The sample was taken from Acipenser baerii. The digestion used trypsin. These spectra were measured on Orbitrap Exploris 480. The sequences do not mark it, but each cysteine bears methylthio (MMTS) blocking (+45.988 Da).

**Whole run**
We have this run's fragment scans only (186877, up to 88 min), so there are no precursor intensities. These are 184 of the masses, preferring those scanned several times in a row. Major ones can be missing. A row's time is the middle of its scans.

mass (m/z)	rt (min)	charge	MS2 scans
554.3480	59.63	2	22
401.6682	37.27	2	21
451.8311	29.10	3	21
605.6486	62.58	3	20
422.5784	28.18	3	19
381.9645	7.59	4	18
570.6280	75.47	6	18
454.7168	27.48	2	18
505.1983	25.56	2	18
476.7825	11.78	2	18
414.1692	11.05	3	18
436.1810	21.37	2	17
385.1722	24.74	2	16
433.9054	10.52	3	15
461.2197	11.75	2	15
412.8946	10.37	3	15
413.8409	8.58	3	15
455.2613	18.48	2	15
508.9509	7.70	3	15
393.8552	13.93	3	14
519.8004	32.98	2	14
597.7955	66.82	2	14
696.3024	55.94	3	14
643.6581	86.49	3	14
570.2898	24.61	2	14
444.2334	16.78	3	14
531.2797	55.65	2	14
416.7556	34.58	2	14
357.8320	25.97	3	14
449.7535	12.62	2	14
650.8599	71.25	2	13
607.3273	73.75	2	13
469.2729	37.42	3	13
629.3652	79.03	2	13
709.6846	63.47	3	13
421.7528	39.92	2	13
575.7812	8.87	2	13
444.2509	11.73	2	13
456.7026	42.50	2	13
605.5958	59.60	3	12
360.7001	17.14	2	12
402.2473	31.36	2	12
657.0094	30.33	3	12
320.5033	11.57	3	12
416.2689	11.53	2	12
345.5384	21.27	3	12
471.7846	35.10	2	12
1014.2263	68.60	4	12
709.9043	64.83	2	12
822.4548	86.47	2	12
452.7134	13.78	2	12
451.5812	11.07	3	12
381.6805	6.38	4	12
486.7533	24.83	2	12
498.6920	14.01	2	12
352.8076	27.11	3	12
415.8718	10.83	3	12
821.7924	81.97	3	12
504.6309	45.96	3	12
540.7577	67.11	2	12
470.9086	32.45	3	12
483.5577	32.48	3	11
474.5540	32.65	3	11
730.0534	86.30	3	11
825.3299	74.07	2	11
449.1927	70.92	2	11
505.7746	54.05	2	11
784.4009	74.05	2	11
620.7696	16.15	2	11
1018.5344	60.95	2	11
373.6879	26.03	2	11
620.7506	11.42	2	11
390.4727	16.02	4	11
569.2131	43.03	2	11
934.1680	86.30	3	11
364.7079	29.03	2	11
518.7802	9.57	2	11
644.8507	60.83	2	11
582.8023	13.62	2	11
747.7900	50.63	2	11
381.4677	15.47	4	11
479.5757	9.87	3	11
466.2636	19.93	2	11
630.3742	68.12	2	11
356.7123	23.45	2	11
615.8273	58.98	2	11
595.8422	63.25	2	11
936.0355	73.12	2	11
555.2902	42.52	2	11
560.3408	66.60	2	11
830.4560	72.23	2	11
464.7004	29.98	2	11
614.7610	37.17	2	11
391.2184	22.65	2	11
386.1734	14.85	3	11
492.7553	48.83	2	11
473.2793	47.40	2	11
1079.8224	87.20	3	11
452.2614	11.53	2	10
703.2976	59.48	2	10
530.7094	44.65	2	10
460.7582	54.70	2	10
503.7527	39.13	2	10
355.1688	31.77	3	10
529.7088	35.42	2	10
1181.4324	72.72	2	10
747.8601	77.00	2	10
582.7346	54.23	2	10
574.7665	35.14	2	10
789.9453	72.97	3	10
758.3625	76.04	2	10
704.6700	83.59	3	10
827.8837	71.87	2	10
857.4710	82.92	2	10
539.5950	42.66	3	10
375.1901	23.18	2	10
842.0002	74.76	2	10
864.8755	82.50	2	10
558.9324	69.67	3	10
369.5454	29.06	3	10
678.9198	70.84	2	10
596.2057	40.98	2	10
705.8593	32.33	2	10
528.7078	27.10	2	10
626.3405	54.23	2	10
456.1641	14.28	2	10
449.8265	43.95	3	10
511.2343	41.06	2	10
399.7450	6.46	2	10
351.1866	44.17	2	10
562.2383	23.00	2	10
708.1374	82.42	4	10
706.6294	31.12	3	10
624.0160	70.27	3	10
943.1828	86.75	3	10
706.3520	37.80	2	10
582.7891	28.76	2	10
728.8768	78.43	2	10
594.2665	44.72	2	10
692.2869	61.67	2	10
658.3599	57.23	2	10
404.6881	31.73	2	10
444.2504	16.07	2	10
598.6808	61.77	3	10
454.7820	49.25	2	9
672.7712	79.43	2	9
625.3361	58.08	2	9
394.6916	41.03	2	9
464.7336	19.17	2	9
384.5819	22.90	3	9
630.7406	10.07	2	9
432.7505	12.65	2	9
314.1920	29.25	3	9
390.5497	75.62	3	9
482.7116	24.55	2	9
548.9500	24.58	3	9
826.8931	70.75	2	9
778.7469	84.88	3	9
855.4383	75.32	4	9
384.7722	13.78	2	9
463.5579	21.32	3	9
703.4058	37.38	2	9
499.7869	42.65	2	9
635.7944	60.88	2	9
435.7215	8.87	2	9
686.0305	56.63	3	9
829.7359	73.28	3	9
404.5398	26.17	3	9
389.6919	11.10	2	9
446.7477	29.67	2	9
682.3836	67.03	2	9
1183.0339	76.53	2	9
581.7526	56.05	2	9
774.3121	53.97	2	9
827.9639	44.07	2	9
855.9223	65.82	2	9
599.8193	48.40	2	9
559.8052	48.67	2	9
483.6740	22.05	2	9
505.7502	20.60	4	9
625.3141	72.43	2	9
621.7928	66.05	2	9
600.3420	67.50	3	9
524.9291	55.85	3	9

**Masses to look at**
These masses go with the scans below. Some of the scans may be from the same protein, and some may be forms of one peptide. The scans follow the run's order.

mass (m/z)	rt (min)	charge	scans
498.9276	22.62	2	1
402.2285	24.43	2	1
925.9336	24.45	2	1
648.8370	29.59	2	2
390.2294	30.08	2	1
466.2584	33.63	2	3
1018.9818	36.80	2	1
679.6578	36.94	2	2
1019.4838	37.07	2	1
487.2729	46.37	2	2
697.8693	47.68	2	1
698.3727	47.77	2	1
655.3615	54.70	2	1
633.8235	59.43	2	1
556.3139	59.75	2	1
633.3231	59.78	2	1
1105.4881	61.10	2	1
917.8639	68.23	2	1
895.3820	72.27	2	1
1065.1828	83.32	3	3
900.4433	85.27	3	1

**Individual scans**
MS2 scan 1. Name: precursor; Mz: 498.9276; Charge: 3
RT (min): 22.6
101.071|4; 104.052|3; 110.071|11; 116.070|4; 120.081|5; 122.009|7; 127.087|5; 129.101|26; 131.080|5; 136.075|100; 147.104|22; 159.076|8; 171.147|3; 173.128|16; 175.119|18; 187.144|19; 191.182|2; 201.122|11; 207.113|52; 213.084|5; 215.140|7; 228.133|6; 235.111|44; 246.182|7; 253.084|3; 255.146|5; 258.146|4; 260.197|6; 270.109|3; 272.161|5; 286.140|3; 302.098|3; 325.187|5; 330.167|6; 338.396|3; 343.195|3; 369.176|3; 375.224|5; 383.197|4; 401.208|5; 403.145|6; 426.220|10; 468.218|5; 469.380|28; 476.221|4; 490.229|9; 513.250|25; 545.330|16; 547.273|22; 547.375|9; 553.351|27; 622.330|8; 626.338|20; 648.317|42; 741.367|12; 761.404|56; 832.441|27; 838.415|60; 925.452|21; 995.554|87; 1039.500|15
First choice: LASALNSPDLSGGHR, probability 0.99
Source protein: Uncharacterized protein (AOXY_G38431, A0AAD8FQ54, Acipenser oxyrinchus)
Interpreted peaks: y1 = 175.119, y4 = 426.220, y5 = 513.250, y6 = 626.338, y7 = 741.367, y8 = 838.415, y9 = 925.452, y10 = 1039.500, b3 = 272.161, b4 = 343.195, b4-H2O = 325.187, LSG internal = 258.146, imm(H) = 110.071

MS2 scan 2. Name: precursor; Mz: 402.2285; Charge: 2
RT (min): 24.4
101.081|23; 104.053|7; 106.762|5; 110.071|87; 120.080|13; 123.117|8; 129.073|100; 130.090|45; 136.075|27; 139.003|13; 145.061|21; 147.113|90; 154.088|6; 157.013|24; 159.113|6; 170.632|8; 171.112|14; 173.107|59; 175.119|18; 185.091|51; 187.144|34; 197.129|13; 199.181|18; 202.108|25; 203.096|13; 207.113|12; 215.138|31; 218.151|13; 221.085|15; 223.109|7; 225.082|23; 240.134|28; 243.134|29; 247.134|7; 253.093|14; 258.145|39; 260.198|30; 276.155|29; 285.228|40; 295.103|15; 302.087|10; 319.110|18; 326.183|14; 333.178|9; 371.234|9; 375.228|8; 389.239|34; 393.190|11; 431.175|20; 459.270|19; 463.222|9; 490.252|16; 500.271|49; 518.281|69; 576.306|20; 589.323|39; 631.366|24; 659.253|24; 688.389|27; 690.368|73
First choice: ITVDDIK, probability 0.65; or LTEALEK, probability 0.25; or ITDVVEK, probability 0.05
The fragments do not clearly separate these candidates.
Source protein: DnaJ homolog subfamily C member 9 (EOD39_0884, A0A444UL24, Acipenser ruthenus), if the peptide is right
Interpreted peaks (best match): y1 = 147.113, y2 = 260.198, y3 = 375.228, y4 = 490.252, y5 = 589.323, y6 = 690.368, b2 = 215.138, b2-H2O = 197.129, a2 = 187.144, TVDD internal = 431.175

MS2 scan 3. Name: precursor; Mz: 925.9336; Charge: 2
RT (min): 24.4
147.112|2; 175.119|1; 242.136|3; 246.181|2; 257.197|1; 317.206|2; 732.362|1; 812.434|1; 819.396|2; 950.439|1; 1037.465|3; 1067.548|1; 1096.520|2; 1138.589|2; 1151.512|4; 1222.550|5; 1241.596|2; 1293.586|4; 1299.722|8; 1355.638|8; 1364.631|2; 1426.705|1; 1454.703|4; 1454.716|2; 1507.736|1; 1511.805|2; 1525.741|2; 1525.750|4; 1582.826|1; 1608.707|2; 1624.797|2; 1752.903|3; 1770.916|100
First choice: LQDEAAANSMSGTGNLDR with an M+1 precursor, probability 0.90
Source protein: Uncharacterized protein (AOXY_G38431, A0AAD8FQ54, Acipenser oxyrinchus)
Interpreted peaks: y1 = 175.119, y7 = 732.362, y8 = 819.396, y9 = 950.439, y10 = 1037.465, y11 = 1151.512, y12 = 1222.550, y13 = 1293.586, y14 = 1364.631, y16 = 1608.707

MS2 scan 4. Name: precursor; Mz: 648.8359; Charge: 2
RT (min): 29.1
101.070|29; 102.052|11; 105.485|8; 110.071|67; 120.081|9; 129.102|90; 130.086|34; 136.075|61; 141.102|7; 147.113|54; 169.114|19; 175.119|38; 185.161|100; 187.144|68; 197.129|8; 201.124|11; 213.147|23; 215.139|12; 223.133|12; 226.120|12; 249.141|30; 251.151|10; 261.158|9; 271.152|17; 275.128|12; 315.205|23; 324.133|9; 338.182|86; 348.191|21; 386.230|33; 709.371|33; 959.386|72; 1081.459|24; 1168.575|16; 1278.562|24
First choice: not identified

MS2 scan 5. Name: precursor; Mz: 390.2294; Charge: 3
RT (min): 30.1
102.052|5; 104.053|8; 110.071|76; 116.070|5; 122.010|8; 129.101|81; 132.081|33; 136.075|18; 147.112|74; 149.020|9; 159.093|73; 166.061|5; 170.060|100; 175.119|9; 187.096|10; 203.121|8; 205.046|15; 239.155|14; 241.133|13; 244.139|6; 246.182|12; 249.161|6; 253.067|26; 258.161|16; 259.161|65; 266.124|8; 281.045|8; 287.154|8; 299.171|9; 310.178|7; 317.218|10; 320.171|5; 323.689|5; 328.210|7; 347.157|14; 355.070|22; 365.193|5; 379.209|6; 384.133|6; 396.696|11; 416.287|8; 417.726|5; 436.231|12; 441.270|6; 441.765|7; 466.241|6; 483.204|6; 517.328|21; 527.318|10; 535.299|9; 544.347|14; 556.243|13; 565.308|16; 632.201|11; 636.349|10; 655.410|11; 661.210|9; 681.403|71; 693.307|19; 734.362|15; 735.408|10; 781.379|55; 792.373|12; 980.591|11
First choice: WVSIHQVAVK with an M+2 precursor, probability 0.99
Source protein: Uncharacterized protein (AOXY_G38431, A0AAD8FQ54, Acipenser oxyrinchus)
Interpreted peaks: y1 = 147.112, y2 = 246.182, y3 = 317.218, y4 = 416.287, y5 = 544.347, y6 = 681.403, y8 2+ = 441.270, y9 = 980.591, y1-H2O = 129.101, y5-NH3 = 527.318, b6-NH3 = 734.362, a2 = 258.161, QVA internal = 299.171, HQV internal = 365.193, IHQ internal = 379.209, HQVA internal = 436.231, SIHQ internal = 466.241, imm(H) = 110.071, imm(W) = 159.093

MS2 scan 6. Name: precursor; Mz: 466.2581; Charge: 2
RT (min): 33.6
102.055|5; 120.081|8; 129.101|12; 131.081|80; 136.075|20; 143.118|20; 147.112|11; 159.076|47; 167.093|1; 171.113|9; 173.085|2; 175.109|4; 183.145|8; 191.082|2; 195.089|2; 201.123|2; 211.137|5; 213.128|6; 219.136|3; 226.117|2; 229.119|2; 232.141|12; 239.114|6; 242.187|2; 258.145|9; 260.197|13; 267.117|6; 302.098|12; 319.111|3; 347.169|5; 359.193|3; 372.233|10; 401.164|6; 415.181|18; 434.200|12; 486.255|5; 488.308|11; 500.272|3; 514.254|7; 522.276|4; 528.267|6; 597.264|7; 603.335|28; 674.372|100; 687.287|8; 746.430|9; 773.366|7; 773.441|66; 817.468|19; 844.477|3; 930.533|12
First choice: SAVADDLLK, probability 0.99
Source protein: Metalloendopeptidase (Astl, A0AAD8D7Y6, Acipenser oxyrinchus)
Interpreted peaks: y1 = 147.112, y2 = 260.197, y4 = 488.308, y5 = 603.335, y6 = 674.372, y7 = 773.441, y8 = 844.477, b2 = 159.076, b3 = 258.145, y1-H2O = 129.101, y2-H2O = 242.187, a2 = 131.081, AV-CO internal = 143.118, AV internal = 171.113, DL-CO internal = 201.123, DL internal = 229.119, ADD internal = 302.098, VADD internal = 401.164, ADDL internal = 415.181

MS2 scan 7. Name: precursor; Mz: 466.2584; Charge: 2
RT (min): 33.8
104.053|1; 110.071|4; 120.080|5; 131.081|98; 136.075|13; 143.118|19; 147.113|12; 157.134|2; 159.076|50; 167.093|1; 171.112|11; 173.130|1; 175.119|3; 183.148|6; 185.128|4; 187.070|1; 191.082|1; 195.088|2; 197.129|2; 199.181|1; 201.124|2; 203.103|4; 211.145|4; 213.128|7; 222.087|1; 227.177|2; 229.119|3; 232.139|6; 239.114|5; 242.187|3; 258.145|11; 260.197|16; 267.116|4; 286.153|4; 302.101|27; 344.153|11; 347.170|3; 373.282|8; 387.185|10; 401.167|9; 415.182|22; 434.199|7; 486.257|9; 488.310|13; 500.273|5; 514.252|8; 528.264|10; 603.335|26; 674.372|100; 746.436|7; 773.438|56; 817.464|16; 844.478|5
Same precursor as scan 6 and at about the same time. Recurring here: scan 6's b3, y1, y2, y4, y5, y6, y7 and y8.
First choice: SAVADDLLK, probability 0.99
Source protein: Metalloendopeptidase (Astl, A0AAD8D7Y6, Acipenser oxyrinchus)
Interpreted peaks: y1 = 147.113, y2 = 260.197, y3 = 373.282, y4 = 488.310, y5 = 603.335, y6 = 674.372, y7 = 773.438, y8 = 844.478, b2 = 159.076, b3 = 258.145, y2-H2O = 242.187, a2 = 131.081, AV-CO internal = 143.118, AV internal = 171.112, AD internal = 187.070, LL-CO internal = 199.181, DL-CO internal = 201.124, LL internal = 227.177, DL internal = 229.119, ADD internal = 302.101, VADD internal = 401.167, ADDL internal = 415.182

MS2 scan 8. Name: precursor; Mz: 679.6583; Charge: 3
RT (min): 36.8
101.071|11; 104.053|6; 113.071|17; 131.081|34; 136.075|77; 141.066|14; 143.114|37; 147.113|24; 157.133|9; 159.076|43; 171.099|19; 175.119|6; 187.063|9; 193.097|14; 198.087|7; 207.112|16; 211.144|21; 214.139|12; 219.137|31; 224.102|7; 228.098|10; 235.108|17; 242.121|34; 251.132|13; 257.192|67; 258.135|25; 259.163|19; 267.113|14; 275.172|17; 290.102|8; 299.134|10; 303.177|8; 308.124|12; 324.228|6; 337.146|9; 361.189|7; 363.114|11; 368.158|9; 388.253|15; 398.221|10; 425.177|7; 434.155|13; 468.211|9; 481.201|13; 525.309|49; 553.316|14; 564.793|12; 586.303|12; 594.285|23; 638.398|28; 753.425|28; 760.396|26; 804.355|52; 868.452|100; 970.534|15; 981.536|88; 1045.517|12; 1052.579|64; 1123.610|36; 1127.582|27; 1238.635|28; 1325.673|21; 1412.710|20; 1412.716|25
First choice: GTTGSGYSSDAALDDIHIQK with an M+1 precursor, probability 0.99
Source protein: Metalloendopeptidase (Astl, A0AAD8D7Y6, Acipenser oxyrinchus)
Interpreted peaks: y1 = 147.113, y2 = 275.172, y3 = 388.253, y4 = 525.309, y5 = 638.398, y6 = 753.425, y7 = 868.452, y8 = 981.536, y9 = 1052.579, y10 = 1123.610, y11 = 1238.635, y12 = 1325.673, y13 = 1412.710, b2 = 159.076, b2-H2O = 141.066, b4-H2O = 299.134, a2 = 131.081, SGY internal = 308.124, DDIH internal = 481.201, imm(Q) = 101.071, imm(Y) = 136.075

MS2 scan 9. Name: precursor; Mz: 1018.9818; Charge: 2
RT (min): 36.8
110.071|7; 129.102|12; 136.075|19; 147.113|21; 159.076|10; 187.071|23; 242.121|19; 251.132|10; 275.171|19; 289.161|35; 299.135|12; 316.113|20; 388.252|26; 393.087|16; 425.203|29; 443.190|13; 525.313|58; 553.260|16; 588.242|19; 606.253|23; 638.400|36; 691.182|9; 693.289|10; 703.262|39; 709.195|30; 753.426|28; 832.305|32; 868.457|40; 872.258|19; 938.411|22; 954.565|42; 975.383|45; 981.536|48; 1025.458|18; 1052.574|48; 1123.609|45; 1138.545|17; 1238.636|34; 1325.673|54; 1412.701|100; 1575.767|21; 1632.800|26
First choice: GTTGSGYSSDAALDDIHIQK with an M+1 precursor, probability 0.99
Source protein: Metalloendopeptidase (Astl, A0AAD8D7Y6, Acipenser oxyrinchus)
Interpreted peaks: y1 = 147.113, y2 = 275.171, y3 = 388.252, y4 = 525.313, y5 = 638.400, y6 = 753.426, y7 = 868.457, y8 = 981.536, y9 = 1052.574, y10 = 1123.609, y11 = 1238.636, y12 = 1325.673, y13 = 1412.701, y14 = 1575.767, y15 = 1632.800, b2 = 159.076, y1-H2O = 129.102, b4-H2O = 299.135, b6-H2O = 443.190, b7-H2O = 606.253, b8-H2O = 693.289, DA internal = 187.071, imm(H) = 110.071, imm(Y) = 136.075

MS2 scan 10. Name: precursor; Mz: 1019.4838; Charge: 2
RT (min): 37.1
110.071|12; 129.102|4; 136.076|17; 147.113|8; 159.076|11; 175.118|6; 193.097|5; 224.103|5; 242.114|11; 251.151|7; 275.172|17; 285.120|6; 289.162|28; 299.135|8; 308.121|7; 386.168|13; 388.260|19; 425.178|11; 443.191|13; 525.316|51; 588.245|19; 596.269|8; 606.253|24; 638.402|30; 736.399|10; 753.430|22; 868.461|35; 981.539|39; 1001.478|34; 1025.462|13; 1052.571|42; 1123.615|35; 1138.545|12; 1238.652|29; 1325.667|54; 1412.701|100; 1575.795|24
First choice: GTTGSGYSSDAALDDIHIQK with an M+2 precursor, probability 0.99
Source protein: Metalloendopeptidase (Astl, A0AAD8D7Y6, Acipenser oxyrinchus)
Interpreted peaks: y1 = 147.113, y2 = 275.172, y3 = 388.260, y4 = 525.316, y5 = 638.402, y6 = 753.430, y7 = 868.461, y8 = 981.539, y9 = 1052.571, y10 = 1123.615, y11 = 1238.652, y12 = 1325.667, y13 = 1412.701, y14 = 1575.795, b2 = 159.076, y1-H2O = 129.102, y6-NH3 = 736.399, b3-H2O = 242.114, b4-H2O = 299.135, b5-H2O = 386.168, b6-H2O = 443.191, b7-H2O = 606.253, IH internal = 251.151, imm(H) = 110.071, imm(Y) = 136.076

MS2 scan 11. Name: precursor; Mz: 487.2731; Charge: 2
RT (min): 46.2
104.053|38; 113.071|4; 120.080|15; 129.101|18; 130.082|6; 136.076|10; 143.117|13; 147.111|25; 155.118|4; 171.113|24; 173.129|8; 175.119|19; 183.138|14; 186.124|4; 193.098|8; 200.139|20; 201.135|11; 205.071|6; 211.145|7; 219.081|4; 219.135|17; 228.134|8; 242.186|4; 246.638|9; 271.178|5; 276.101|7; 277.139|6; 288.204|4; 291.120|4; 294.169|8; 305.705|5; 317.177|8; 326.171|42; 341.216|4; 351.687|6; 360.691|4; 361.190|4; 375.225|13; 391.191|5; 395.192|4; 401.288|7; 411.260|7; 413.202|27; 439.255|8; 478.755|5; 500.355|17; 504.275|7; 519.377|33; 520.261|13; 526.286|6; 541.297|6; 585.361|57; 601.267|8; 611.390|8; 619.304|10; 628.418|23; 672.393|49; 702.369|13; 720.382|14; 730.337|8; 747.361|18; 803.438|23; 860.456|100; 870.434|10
First choice: LGMSPLDIK, probability 0.99
Source protein: Metalloendopeptidase (Astl, A0AAD8D7Y6, Acipenser oxyrinchus)
Interpreted peaks: y1 = 147.111, y3 = 375.225, y5 = 585.361, y6 = 672.393, y7 = 803.438, y8 = 860.456, b2 = 171.113, y1-H2O = 129.101, y2-H2O = 242.186, a2 = 143.117, parent-NH3 2+ = 478.755, GMS internal = 276.101, PLD internal = 326.171, SPLD internal = 413.202, PLDI internal = 439.255, imm(M) = 104.053
Likely co-fragmented peptide: RHPELSIQVILR, 3+, precursor 487.63. Ions: y1 = 175.119, y2 = 288.204, b2 = 294.169, y3 = 401.288, y4 = 500.355, b4 = 520.261, y5 = 628.418, b6 = 720.382

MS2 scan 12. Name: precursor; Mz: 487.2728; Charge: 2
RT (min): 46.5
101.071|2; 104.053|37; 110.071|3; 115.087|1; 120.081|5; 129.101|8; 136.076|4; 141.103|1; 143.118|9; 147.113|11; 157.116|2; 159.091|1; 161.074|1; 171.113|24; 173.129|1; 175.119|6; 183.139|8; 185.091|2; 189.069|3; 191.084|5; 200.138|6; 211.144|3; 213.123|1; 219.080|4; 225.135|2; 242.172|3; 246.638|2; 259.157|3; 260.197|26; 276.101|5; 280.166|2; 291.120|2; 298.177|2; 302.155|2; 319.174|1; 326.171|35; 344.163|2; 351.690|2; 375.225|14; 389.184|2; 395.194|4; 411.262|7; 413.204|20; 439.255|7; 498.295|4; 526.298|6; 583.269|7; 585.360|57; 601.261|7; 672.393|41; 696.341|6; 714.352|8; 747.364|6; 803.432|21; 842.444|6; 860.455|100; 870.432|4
Same precursor as scan 11 and at about the same time. Recurring here: scan 11's b2, y1, y3, y5, y6, y7 and y8.
First choice: LGMSPLDIK, probability 0.99
Source protein: Metalloendopeptidase (Astl, A0AAD8D7Y6, Acipenser oxyrinchus)
Interpreted peaks: y1 = 147.113, y2 = 260.197, y3 = 375.225, y5 = 585.360, y6 = 672.393, y7 = 803.432, y8 = 860.455, b2 = 171.113, b3 = 302.155, b4 = 389.184, b7 = 714.352, y1-H2O = 129.101, y8-H2O = 842.444, b7-H2O = 696.341, a2 = 143.118, GM-CO internal = 161.074, SP internal = 185.091, GM internal = 189.069, MS-CO internal = 191.084, PL internal = 211.144, MS internal = 219.080, GMS internal = 276.101, SPL-H2O internal = 280.166, SPL internal = 298.177, PLD internal = 326.171, SPLD internal = 413.204, PLDI internal = 439.255, imm(M) = 104.053

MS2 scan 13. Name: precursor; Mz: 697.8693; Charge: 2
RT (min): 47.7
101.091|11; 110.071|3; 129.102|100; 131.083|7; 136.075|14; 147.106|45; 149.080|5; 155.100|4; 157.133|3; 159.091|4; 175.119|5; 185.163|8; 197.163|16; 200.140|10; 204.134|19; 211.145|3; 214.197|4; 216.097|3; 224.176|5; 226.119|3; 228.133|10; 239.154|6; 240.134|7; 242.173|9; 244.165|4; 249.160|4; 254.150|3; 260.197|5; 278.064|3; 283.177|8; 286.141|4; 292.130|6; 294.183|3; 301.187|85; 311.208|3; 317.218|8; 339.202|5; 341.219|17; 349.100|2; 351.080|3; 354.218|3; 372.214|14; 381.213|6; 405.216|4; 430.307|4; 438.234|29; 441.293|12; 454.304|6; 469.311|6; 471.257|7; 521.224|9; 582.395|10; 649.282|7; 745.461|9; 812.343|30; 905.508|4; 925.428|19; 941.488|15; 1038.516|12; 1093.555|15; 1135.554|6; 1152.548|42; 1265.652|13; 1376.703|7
First choice: KINLLYQCAPGK with an M+1 precursor, probability 0.99
Source protein: Metalloendopeptidase (Astl, A0AAD8D7Y6, Acipenser oxyrinchus)
Interpreted peaks: y2 = 204.134, y3 = 301.187, y5 = 521.224, y6 = 649.282, y7 = 812.343, y8 = 925.428, y9 = 1038.516, y10 = 1152.548, y11 = 1265.652, b4 = 469.311, b5 = 582.395, b6 = 745.461, b9 = 1093.555, y1-H2O = 129.102, y3-H2O = 283.177, b2-H2O = 224.176, b3-NH3 = 339.202, APG internal = 226.119, INL internal = 341.219, QCA internal = 349.100, LYQ internal = 405.216, INLL internal = 454.304, imm(Y) = 136.075

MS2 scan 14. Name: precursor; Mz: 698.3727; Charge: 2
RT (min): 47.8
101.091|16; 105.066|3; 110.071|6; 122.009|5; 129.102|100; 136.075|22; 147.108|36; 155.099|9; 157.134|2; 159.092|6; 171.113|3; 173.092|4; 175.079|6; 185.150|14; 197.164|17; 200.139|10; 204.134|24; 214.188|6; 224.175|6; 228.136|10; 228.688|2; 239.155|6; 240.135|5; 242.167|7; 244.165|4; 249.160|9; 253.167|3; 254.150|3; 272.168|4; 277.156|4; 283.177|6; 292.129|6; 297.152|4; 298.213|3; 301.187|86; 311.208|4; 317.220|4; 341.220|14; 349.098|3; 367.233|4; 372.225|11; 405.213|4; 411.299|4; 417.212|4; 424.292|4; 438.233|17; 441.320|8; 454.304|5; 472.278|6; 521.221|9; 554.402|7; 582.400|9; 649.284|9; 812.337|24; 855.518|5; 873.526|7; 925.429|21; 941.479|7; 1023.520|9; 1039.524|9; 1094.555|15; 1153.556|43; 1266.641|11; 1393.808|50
First choice: KINLLYQCAPGK with an M+2 precursor, probability 0.98
Source protein: Metalloendopeptidase (Astl, A0AAD8D7Y6, Acipenser oxyrinchus)
Interpreted peaks: y2 = 204.134, y3 = 301.187, y4 = 372.225, y5 = 521.221, y6 = 649.284, y7 = 812.337, y8 = 925.429, b5 = 582.400, b7 = 873.526, y1-H2O = 129.102, y3-H2O = 283.177, b2-H2O = 224.175, b7-H2O = 855.518, a2 = 214.188, a5 = 554.402, INL internal = 341.220, QCA internal = 349.098, LYQ internal = 405.213, INLL internal = 454.304, imm(Y) = 136.075

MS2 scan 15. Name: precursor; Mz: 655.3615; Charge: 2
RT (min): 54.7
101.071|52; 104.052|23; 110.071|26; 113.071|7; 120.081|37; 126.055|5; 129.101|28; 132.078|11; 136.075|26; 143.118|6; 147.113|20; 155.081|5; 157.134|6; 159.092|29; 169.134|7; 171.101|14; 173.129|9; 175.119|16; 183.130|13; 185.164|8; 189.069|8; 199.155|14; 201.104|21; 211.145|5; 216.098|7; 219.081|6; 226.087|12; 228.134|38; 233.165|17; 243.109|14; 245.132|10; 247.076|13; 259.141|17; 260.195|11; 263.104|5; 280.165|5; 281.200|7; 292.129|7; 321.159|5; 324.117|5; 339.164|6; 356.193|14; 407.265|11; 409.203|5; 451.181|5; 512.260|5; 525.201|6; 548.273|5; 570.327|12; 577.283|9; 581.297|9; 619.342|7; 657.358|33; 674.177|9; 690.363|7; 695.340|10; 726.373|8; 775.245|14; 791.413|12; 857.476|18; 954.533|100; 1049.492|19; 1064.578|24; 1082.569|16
First choice: INQPTVSYFLK, probability 0.99
Source protein: Large ribosomal subunit protein uL11 (EOD39_18928, A0A444UZG9, Acipenser ruthenus)
Interpreted peaks: y1 = 147.113, y2 = 260.195, y3 = 407.265, y4 = 570.327, y5 = 657.358, y7 = 857.476, y8 = 954.533, b2 = 228.134, b3 = 356.193, y1-H2O = 129.101, y9-H2O = 1064.578, b3-NH3 = 339.164, PTVSY internal = 548.273, PTVSYF internal = 695.340, imm(Q) = 101.071, imm(F) = 120.081, imm(Y) = 136.075

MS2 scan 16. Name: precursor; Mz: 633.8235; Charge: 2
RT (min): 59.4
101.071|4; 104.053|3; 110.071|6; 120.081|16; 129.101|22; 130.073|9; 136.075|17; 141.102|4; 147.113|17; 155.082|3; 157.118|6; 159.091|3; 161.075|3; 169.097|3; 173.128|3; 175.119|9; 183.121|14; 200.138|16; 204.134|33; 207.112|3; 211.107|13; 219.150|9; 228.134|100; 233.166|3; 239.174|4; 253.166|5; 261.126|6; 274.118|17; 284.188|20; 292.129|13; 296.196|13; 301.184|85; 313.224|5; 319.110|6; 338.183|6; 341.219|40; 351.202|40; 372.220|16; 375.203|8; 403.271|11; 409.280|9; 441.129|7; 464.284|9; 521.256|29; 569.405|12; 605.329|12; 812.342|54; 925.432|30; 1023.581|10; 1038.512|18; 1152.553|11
First choice: INLLYQCAPGK with an M+1 precursor, probability 0.99
Source protein: Metalloendopeptidase (Astl, A0AAD8D7Y6, Acipenser oxyrinchus)
Interpreted peaks: y1 = 147.113, y2 = 204.134, y3 = 301.184, y4 = 372.220, y7 = 812.342, y8 = 925.432, y9 = 1038.512, y10 = 1152.553, b2 = 228.134, b3 = 341.219, y1-H2O = 129.101, b2-NH3 = 211.107, a2 = 200.138, a3 = 313.224, AP-CO internal = 141.102, PG internal = 155.082, AP internal = 169.097, YQ internal = 292.129, YQC internal = 441.129, imm(Q) = 101.071, imm(Y) = 136.075

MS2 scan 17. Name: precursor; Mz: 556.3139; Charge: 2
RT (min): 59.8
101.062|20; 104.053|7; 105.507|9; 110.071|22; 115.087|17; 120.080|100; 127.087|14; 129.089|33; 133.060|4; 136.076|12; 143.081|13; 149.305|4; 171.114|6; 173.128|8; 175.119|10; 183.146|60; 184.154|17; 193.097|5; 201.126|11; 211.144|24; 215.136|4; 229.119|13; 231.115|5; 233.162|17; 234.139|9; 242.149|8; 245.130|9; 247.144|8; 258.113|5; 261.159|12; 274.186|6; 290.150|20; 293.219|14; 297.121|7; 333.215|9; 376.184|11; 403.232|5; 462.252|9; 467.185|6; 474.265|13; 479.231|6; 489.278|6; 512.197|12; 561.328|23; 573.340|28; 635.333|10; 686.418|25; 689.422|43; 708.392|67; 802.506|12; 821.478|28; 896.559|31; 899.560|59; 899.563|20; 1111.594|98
First choice: AAFIFVEVSK with an M+1 precursor, probability 0.99
Source protein: Uncharacterized protein (AOXY_G38431, A0AAD8FQ54, Acipenser oxyrinchus)
Interpreted peaks: y3 = 333.215, y4 = 462.252, y5 = 561.328, y6 = 708.392, y7 = 821.478, b2 = 143.081, b3 = 290.150, b4 = 403.232, a2 = 115.087, FVE internal = 376.184, imm(F) = 120.080

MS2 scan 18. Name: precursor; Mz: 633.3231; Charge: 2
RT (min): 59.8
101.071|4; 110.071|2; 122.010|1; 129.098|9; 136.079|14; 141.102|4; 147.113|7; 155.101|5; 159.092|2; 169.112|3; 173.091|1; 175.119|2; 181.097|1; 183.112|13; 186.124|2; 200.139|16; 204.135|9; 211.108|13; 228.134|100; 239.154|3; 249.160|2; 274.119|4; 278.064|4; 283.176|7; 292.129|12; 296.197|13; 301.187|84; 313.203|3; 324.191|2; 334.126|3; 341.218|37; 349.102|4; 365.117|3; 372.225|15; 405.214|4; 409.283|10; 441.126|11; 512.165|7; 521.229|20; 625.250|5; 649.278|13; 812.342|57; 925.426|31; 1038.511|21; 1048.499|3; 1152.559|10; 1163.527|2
First choice: INLLYQCAPGK, probability 0.99
Source protein: Metalloendopeptidase (Astl, A0AAD8D7Y6, Acipenser oxyrinchus)
Interpreted peaks: y1 = 147.113, y2 = 204.135, y3 = 301.187, y4 = 372.225, y6 = 649.278, y7 = 812.342, y8 = 925.426, y9 = 1038.511, y10 = 1152.559, b2 = 228.134, b3 = 341.218, y2-H2O = 186.124, y3-H2O = 283.176, b2-NH3 = 211.108, b3-NH3 = 324.191, a2 = 200.139, QC internal = 278.064, YQ internal = 292.129, QCA internal = 349.102, LYQ internal = 405.214, YQC internal = 441.126, YQCA internal = 512.165, imm(Q) = 101.071

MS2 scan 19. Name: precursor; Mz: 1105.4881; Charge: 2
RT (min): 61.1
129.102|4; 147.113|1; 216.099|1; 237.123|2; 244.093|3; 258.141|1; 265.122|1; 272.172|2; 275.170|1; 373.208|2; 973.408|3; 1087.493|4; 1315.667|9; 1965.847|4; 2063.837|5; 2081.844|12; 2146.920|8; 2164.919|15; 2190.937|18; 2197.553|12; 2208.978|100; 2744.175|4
First choice: unknown

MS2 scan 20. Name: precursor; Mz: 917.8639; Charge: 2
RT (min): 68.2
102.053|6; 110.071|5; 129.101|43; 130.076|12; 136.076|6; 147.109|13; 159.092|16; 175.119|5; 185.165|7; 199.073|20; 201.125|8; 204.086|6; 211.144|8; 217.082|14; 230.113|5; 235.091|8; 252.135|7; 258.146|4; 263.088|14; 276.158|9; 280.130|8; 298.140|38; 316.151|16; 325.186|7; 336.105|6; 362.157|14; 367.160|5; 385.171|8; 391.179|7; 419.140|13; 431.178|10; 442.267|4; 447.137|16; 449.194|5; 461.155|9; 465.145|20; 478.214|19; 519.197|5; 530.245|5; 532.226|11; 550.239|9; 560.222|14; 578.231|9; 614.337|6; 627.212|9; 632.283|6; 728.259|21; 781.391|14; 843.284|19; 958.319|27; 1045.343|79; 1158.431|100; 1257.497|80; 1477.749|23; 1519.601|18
First choice: ESVCIVLSDDTCSDEK, probability 0.99
Source protein: Transitional endoplasmic reticulum ATPase (VCP, A0AAD8LVR9, Acipenser oxyrinchus)
Interpreted peaks: y2 = 276.158, y3 = 391.179, y4 = 478.214, y5 = 627.212, y6 = 728.259, y7 = 843.284, y8 = 958.319, y9 = 1045.343, y10 = 1158.431, y11 = 1257.497, b2 = 217.082, b3 = 316.151, b4 = 465.145, b5 = 578.231, y1-H2O = 129.101, y2-H2O = 258.146, b2-H2O = 199.073, b3-H2O = 298.140, b4-H2O = 447.137, b5-H2O = 560.222, a5 = 550.239, LS internal = 201.125, CI-CO internal = 235.091, CI internal = 263.088, SVC internal = 336.105, VCI internal = 362.157, SDDT internal = 419.140, LSDD internal = 431.178

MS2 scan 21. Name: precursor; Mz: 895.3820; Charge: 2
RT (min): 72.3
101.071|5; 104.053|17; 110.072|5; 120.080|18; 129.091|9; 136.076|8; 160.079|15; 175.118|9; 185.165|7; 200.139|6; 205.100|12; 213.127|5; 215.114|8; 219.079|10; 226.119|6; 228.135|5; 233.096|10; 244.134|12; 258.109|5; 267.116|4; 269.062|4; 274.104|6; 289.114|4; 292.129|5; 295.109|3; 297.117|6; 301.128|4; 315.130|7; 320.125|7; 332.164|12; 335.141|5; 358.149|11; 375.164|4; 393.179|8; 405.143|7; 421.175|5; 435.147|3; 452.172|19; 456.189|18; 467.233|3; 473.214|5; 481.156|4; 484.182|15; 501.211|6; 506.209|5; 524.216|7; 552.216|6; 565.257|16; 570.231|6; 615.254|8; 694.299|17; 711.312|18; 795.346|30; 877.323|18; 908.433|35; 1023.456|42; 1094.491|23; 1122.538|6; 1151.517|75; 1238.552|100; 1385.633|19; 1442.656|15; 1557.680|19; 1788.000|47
First choice: MTN[Deamidated]GFSGADLTEICQR, probability 0.99
Source protein: Transitional endoplasmic reticulum ATPase (VCP, A0AAD8LVR9, Acipenser oxyrinchus)
Interpreted peaks: y1 = 175.118, y3 = 452.172, y4 = 565.257, y5 = 694.299, y6 = 795.346, y7 = 908.433, y8 = 1023.456, y9 = 1094.491, y10 = 1151.517, y11 = 1238.552, y12 = 1385.633, y13 = 1442.656, y14 = 1557.680, b2 = 233.096, b4 = 405.143, b5 = 552.216, y3-NH3 = 435.147, a2 = 205.100, a3 = 320.125, a5 = 524.216, TN[Deamidated]G internal = 274.104, GFS internal = 292.129, imm(Q) = 101.071, imm(M) = 104.053, imm(F) = 120.080

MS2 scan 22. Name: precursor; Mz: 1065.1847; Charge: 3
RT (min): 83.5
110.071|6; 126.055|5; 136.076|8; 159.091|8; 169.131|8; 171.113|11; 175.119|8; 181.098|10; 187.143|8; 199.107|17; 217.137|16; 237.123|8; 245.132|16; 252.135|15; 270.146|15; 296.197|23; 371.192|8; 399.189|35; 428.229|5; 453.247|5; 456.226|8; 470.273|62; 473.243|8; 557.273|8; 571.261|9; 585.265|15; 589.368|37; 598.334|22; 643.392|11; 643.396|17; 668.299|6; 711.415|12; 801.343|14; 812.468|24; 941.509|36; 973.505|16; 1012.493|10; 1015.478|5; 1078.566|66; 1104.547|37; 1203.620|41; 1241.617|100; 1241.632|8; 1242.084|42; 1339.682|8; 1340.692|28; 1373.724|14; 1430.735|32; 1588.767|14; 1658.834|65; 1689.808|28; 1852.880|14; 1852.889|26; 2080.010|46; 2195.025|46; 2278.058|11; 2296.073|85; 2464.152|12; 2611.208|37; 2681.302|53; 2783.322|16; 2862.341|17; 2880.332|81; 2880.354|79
First choice: LTVPTAEWTDGGIYTCVVYHETIQPPTR, probability 0.99
Source protein: Ig mu chain C region (EOD39_18403, A0A444V141, Acipenser ruthenus)
Interpreted peaks: y1 = 175.119, y4 = 470.273, y5 = 598.334, y6 = 711.415, y7 = 812.468, y8 = 941.509, y9 = 1078.566, y10 = 1241.632, y11 = 1340.692, y13 = 1588.767, y14 = 1689.808, y15 = 1852.880, y18 = 2080.010, y19 = 2195.025, y20 = 2296.073, y22 = 2611.208, y24 = 2783.322, y25 = 2880.332, b22 2+ = 1242.084, y4-NH3 = 453.247, y20-H2O = 2278.058, y21-H2O = 2464.152, y25-H2O = 2862.341, b3-H2O = 296.197, a2 = 187.143, GI internal = 171.113, PT-H2O internal = 181.098, PT internal = 199.107, PTA-H2O internal = 252.135, PTA internal = 270.146, PTAE internal = 399.189, PTAEW internal = 585.265, imm(H) = 110.071, imm(Y) = 136.076, imm(W) = 159.091

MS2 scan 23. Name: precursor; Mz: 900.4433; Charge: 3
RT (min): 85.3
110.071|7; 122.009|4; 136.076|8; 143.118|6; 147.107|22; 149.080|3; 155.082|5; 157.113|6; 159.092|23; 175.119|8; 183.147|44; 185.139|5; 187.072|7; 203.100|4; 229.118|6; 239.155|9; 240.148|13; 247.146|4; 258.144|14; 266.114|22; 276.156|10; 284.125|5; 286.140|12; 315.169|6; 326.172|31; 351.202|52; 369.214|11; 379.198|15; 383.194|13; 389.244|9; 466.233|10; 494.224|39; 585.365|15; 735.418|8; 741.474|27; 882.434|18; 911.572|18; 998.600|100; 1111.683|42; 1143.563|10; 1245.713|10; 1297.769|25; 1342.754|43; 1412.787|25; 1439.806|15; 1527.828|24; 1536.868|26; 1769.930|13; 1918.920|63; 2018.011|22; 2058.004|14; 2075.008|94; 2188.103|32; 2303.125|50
First choice: EGPIDLGVCNQDDWISAVRPVIEK, probability 0.99
Source protein: Ubiquitin carboxyl-terminal hydrolase (EOD39_5857, A0A444UCM0, Acipenser ruthenus)
Interpreted peaks: y2 = 276.156, y3 = 389.244, y5 = 585.365, y6 = 741.474, y8 = 911.572, y9 = 998.600, y10 = 1111.683, y11 = 1297.769, y12 = 1412.787, y13 = 1527.828, y15 = 1769.930, y16 = 1918.920, y17 = 2018.011, y18 = 2075.008, y19 = 2188.103, y20 = 2303.125, b2 = 187.072, b3 = 284.125, y2-H2O = 258.144, y18-NH3 = 2058.004, y20-NH3 2+ = 1143.563, b3-H2O = 266.114, b4-H2O = 379.198, b5-H2O = 494.224, GP internal = 155.082, ID internal = 229.118, DLG internal = 286.140, PID internal = 326.172, GPID internal = 383.194, imm(W) = 159.092

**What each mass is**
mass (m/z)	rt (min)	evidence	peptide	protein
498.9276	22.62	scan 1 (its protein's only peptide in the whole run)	LASALNSPDLSGGHR	Uncharacterized protein (A0AAD8FQ54) (rests on one peptide)
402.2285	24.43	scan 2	ITVDDIK (uncertain)	DnaJ homolog subfamily C member 9 (A0A444UL24), if the peptide is right
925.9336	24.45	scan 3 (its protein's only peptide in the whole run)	LQDEAAANSMSGTGNLDR with an M+1 precursor	Uncharacterized protein (A0AAD8FQ54) (rests on one peptide)
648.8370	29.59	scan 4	no label	-
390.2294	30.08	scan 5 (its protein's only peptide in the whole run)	WVSIHQVAVK with an M+2 precursor	Uncharacterized protein (A0AAD8FQ54) (rests on one peptide)
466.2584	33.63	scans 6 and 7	SAVADDLLK	Astl
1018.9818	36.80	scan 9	GTTGSGYSSDAALDDIHIQK with an M+1 precursor	Astl
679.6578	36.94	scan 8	GTTGSGYSSDAALDDIHIQK with an M+1 precursor	Astl
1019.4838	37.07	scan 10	GTTGSGYSSDAALDDIHIQK with an M+2 precursor	Astl
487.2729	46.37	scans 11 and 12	LGMSPLDIK	Astl
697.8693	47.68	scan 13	KINLLYQCAPGK with an M+1 precursor	Astl
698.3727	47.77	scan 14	KINLLYQCAPGK with an M+2 precursor	Astl
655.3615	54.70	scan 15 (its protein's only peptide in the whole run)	INQPTVSYFLK	Large ribosomal subunit protein uL11 (A0A444UZG9) (rests on one peptide)
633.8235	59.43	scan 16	INLLYQCAPGK with an M+1 precursor	Astl
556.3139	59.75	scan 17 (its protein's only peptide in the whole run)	AAFIFVEVSK with an M+1 precursor	Uncharacterized protein (A0AAD8FQ54) (rests on one peptide)
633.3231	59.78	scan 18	INLLYQCAPGK	Astl
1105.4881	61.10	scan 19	no label	-
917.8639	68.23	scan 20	ESVCIVLSDDTCSDEK	VCP
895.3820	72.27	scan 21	MTN[Deamidated]GFSGADLTEICQR	VCP
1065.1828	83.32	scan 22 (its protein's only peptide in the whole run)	LTVPTAEWTDGGIYTCVVYHETIQPPTR	Ig mu chain C region (A0A444V141) (rests on one peptide)
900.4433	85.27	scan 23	EGPIDLGVCNQDDWISAVRPVIEK	Ubiquitin carboxyl-terminal hydrolase (A0A444UCM0)

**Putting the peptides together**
- Scans 1, 3, 5 and 17: 4 peptides of Uncharacterized protein (AOXY_G38431, A0AAD8FQ54, Acipenser oxyrinchus). These scans cover residues 31-48, 304-318, 378-387 and 474-483 of its 526 residues.
- Scans 6, 7, 8, 9, 10, 11, 12, 13, 14, 16 and 18: 5 peptides of Metalloendopeptidase (Astl, A0AAD8D7Y6, Acipenser oxyrinchus). These scans cover residues 87-95, 265-285 and 475-494 of its 511 residues.
- Scans 20 and 21: 2 peptides of Transitional endoplasmic reticulum ATPase (VCP, A0AAD8LVR9, Acipenser oxyrinchus). These scans cover residues 66-81 and 678-693 of its 806 residues.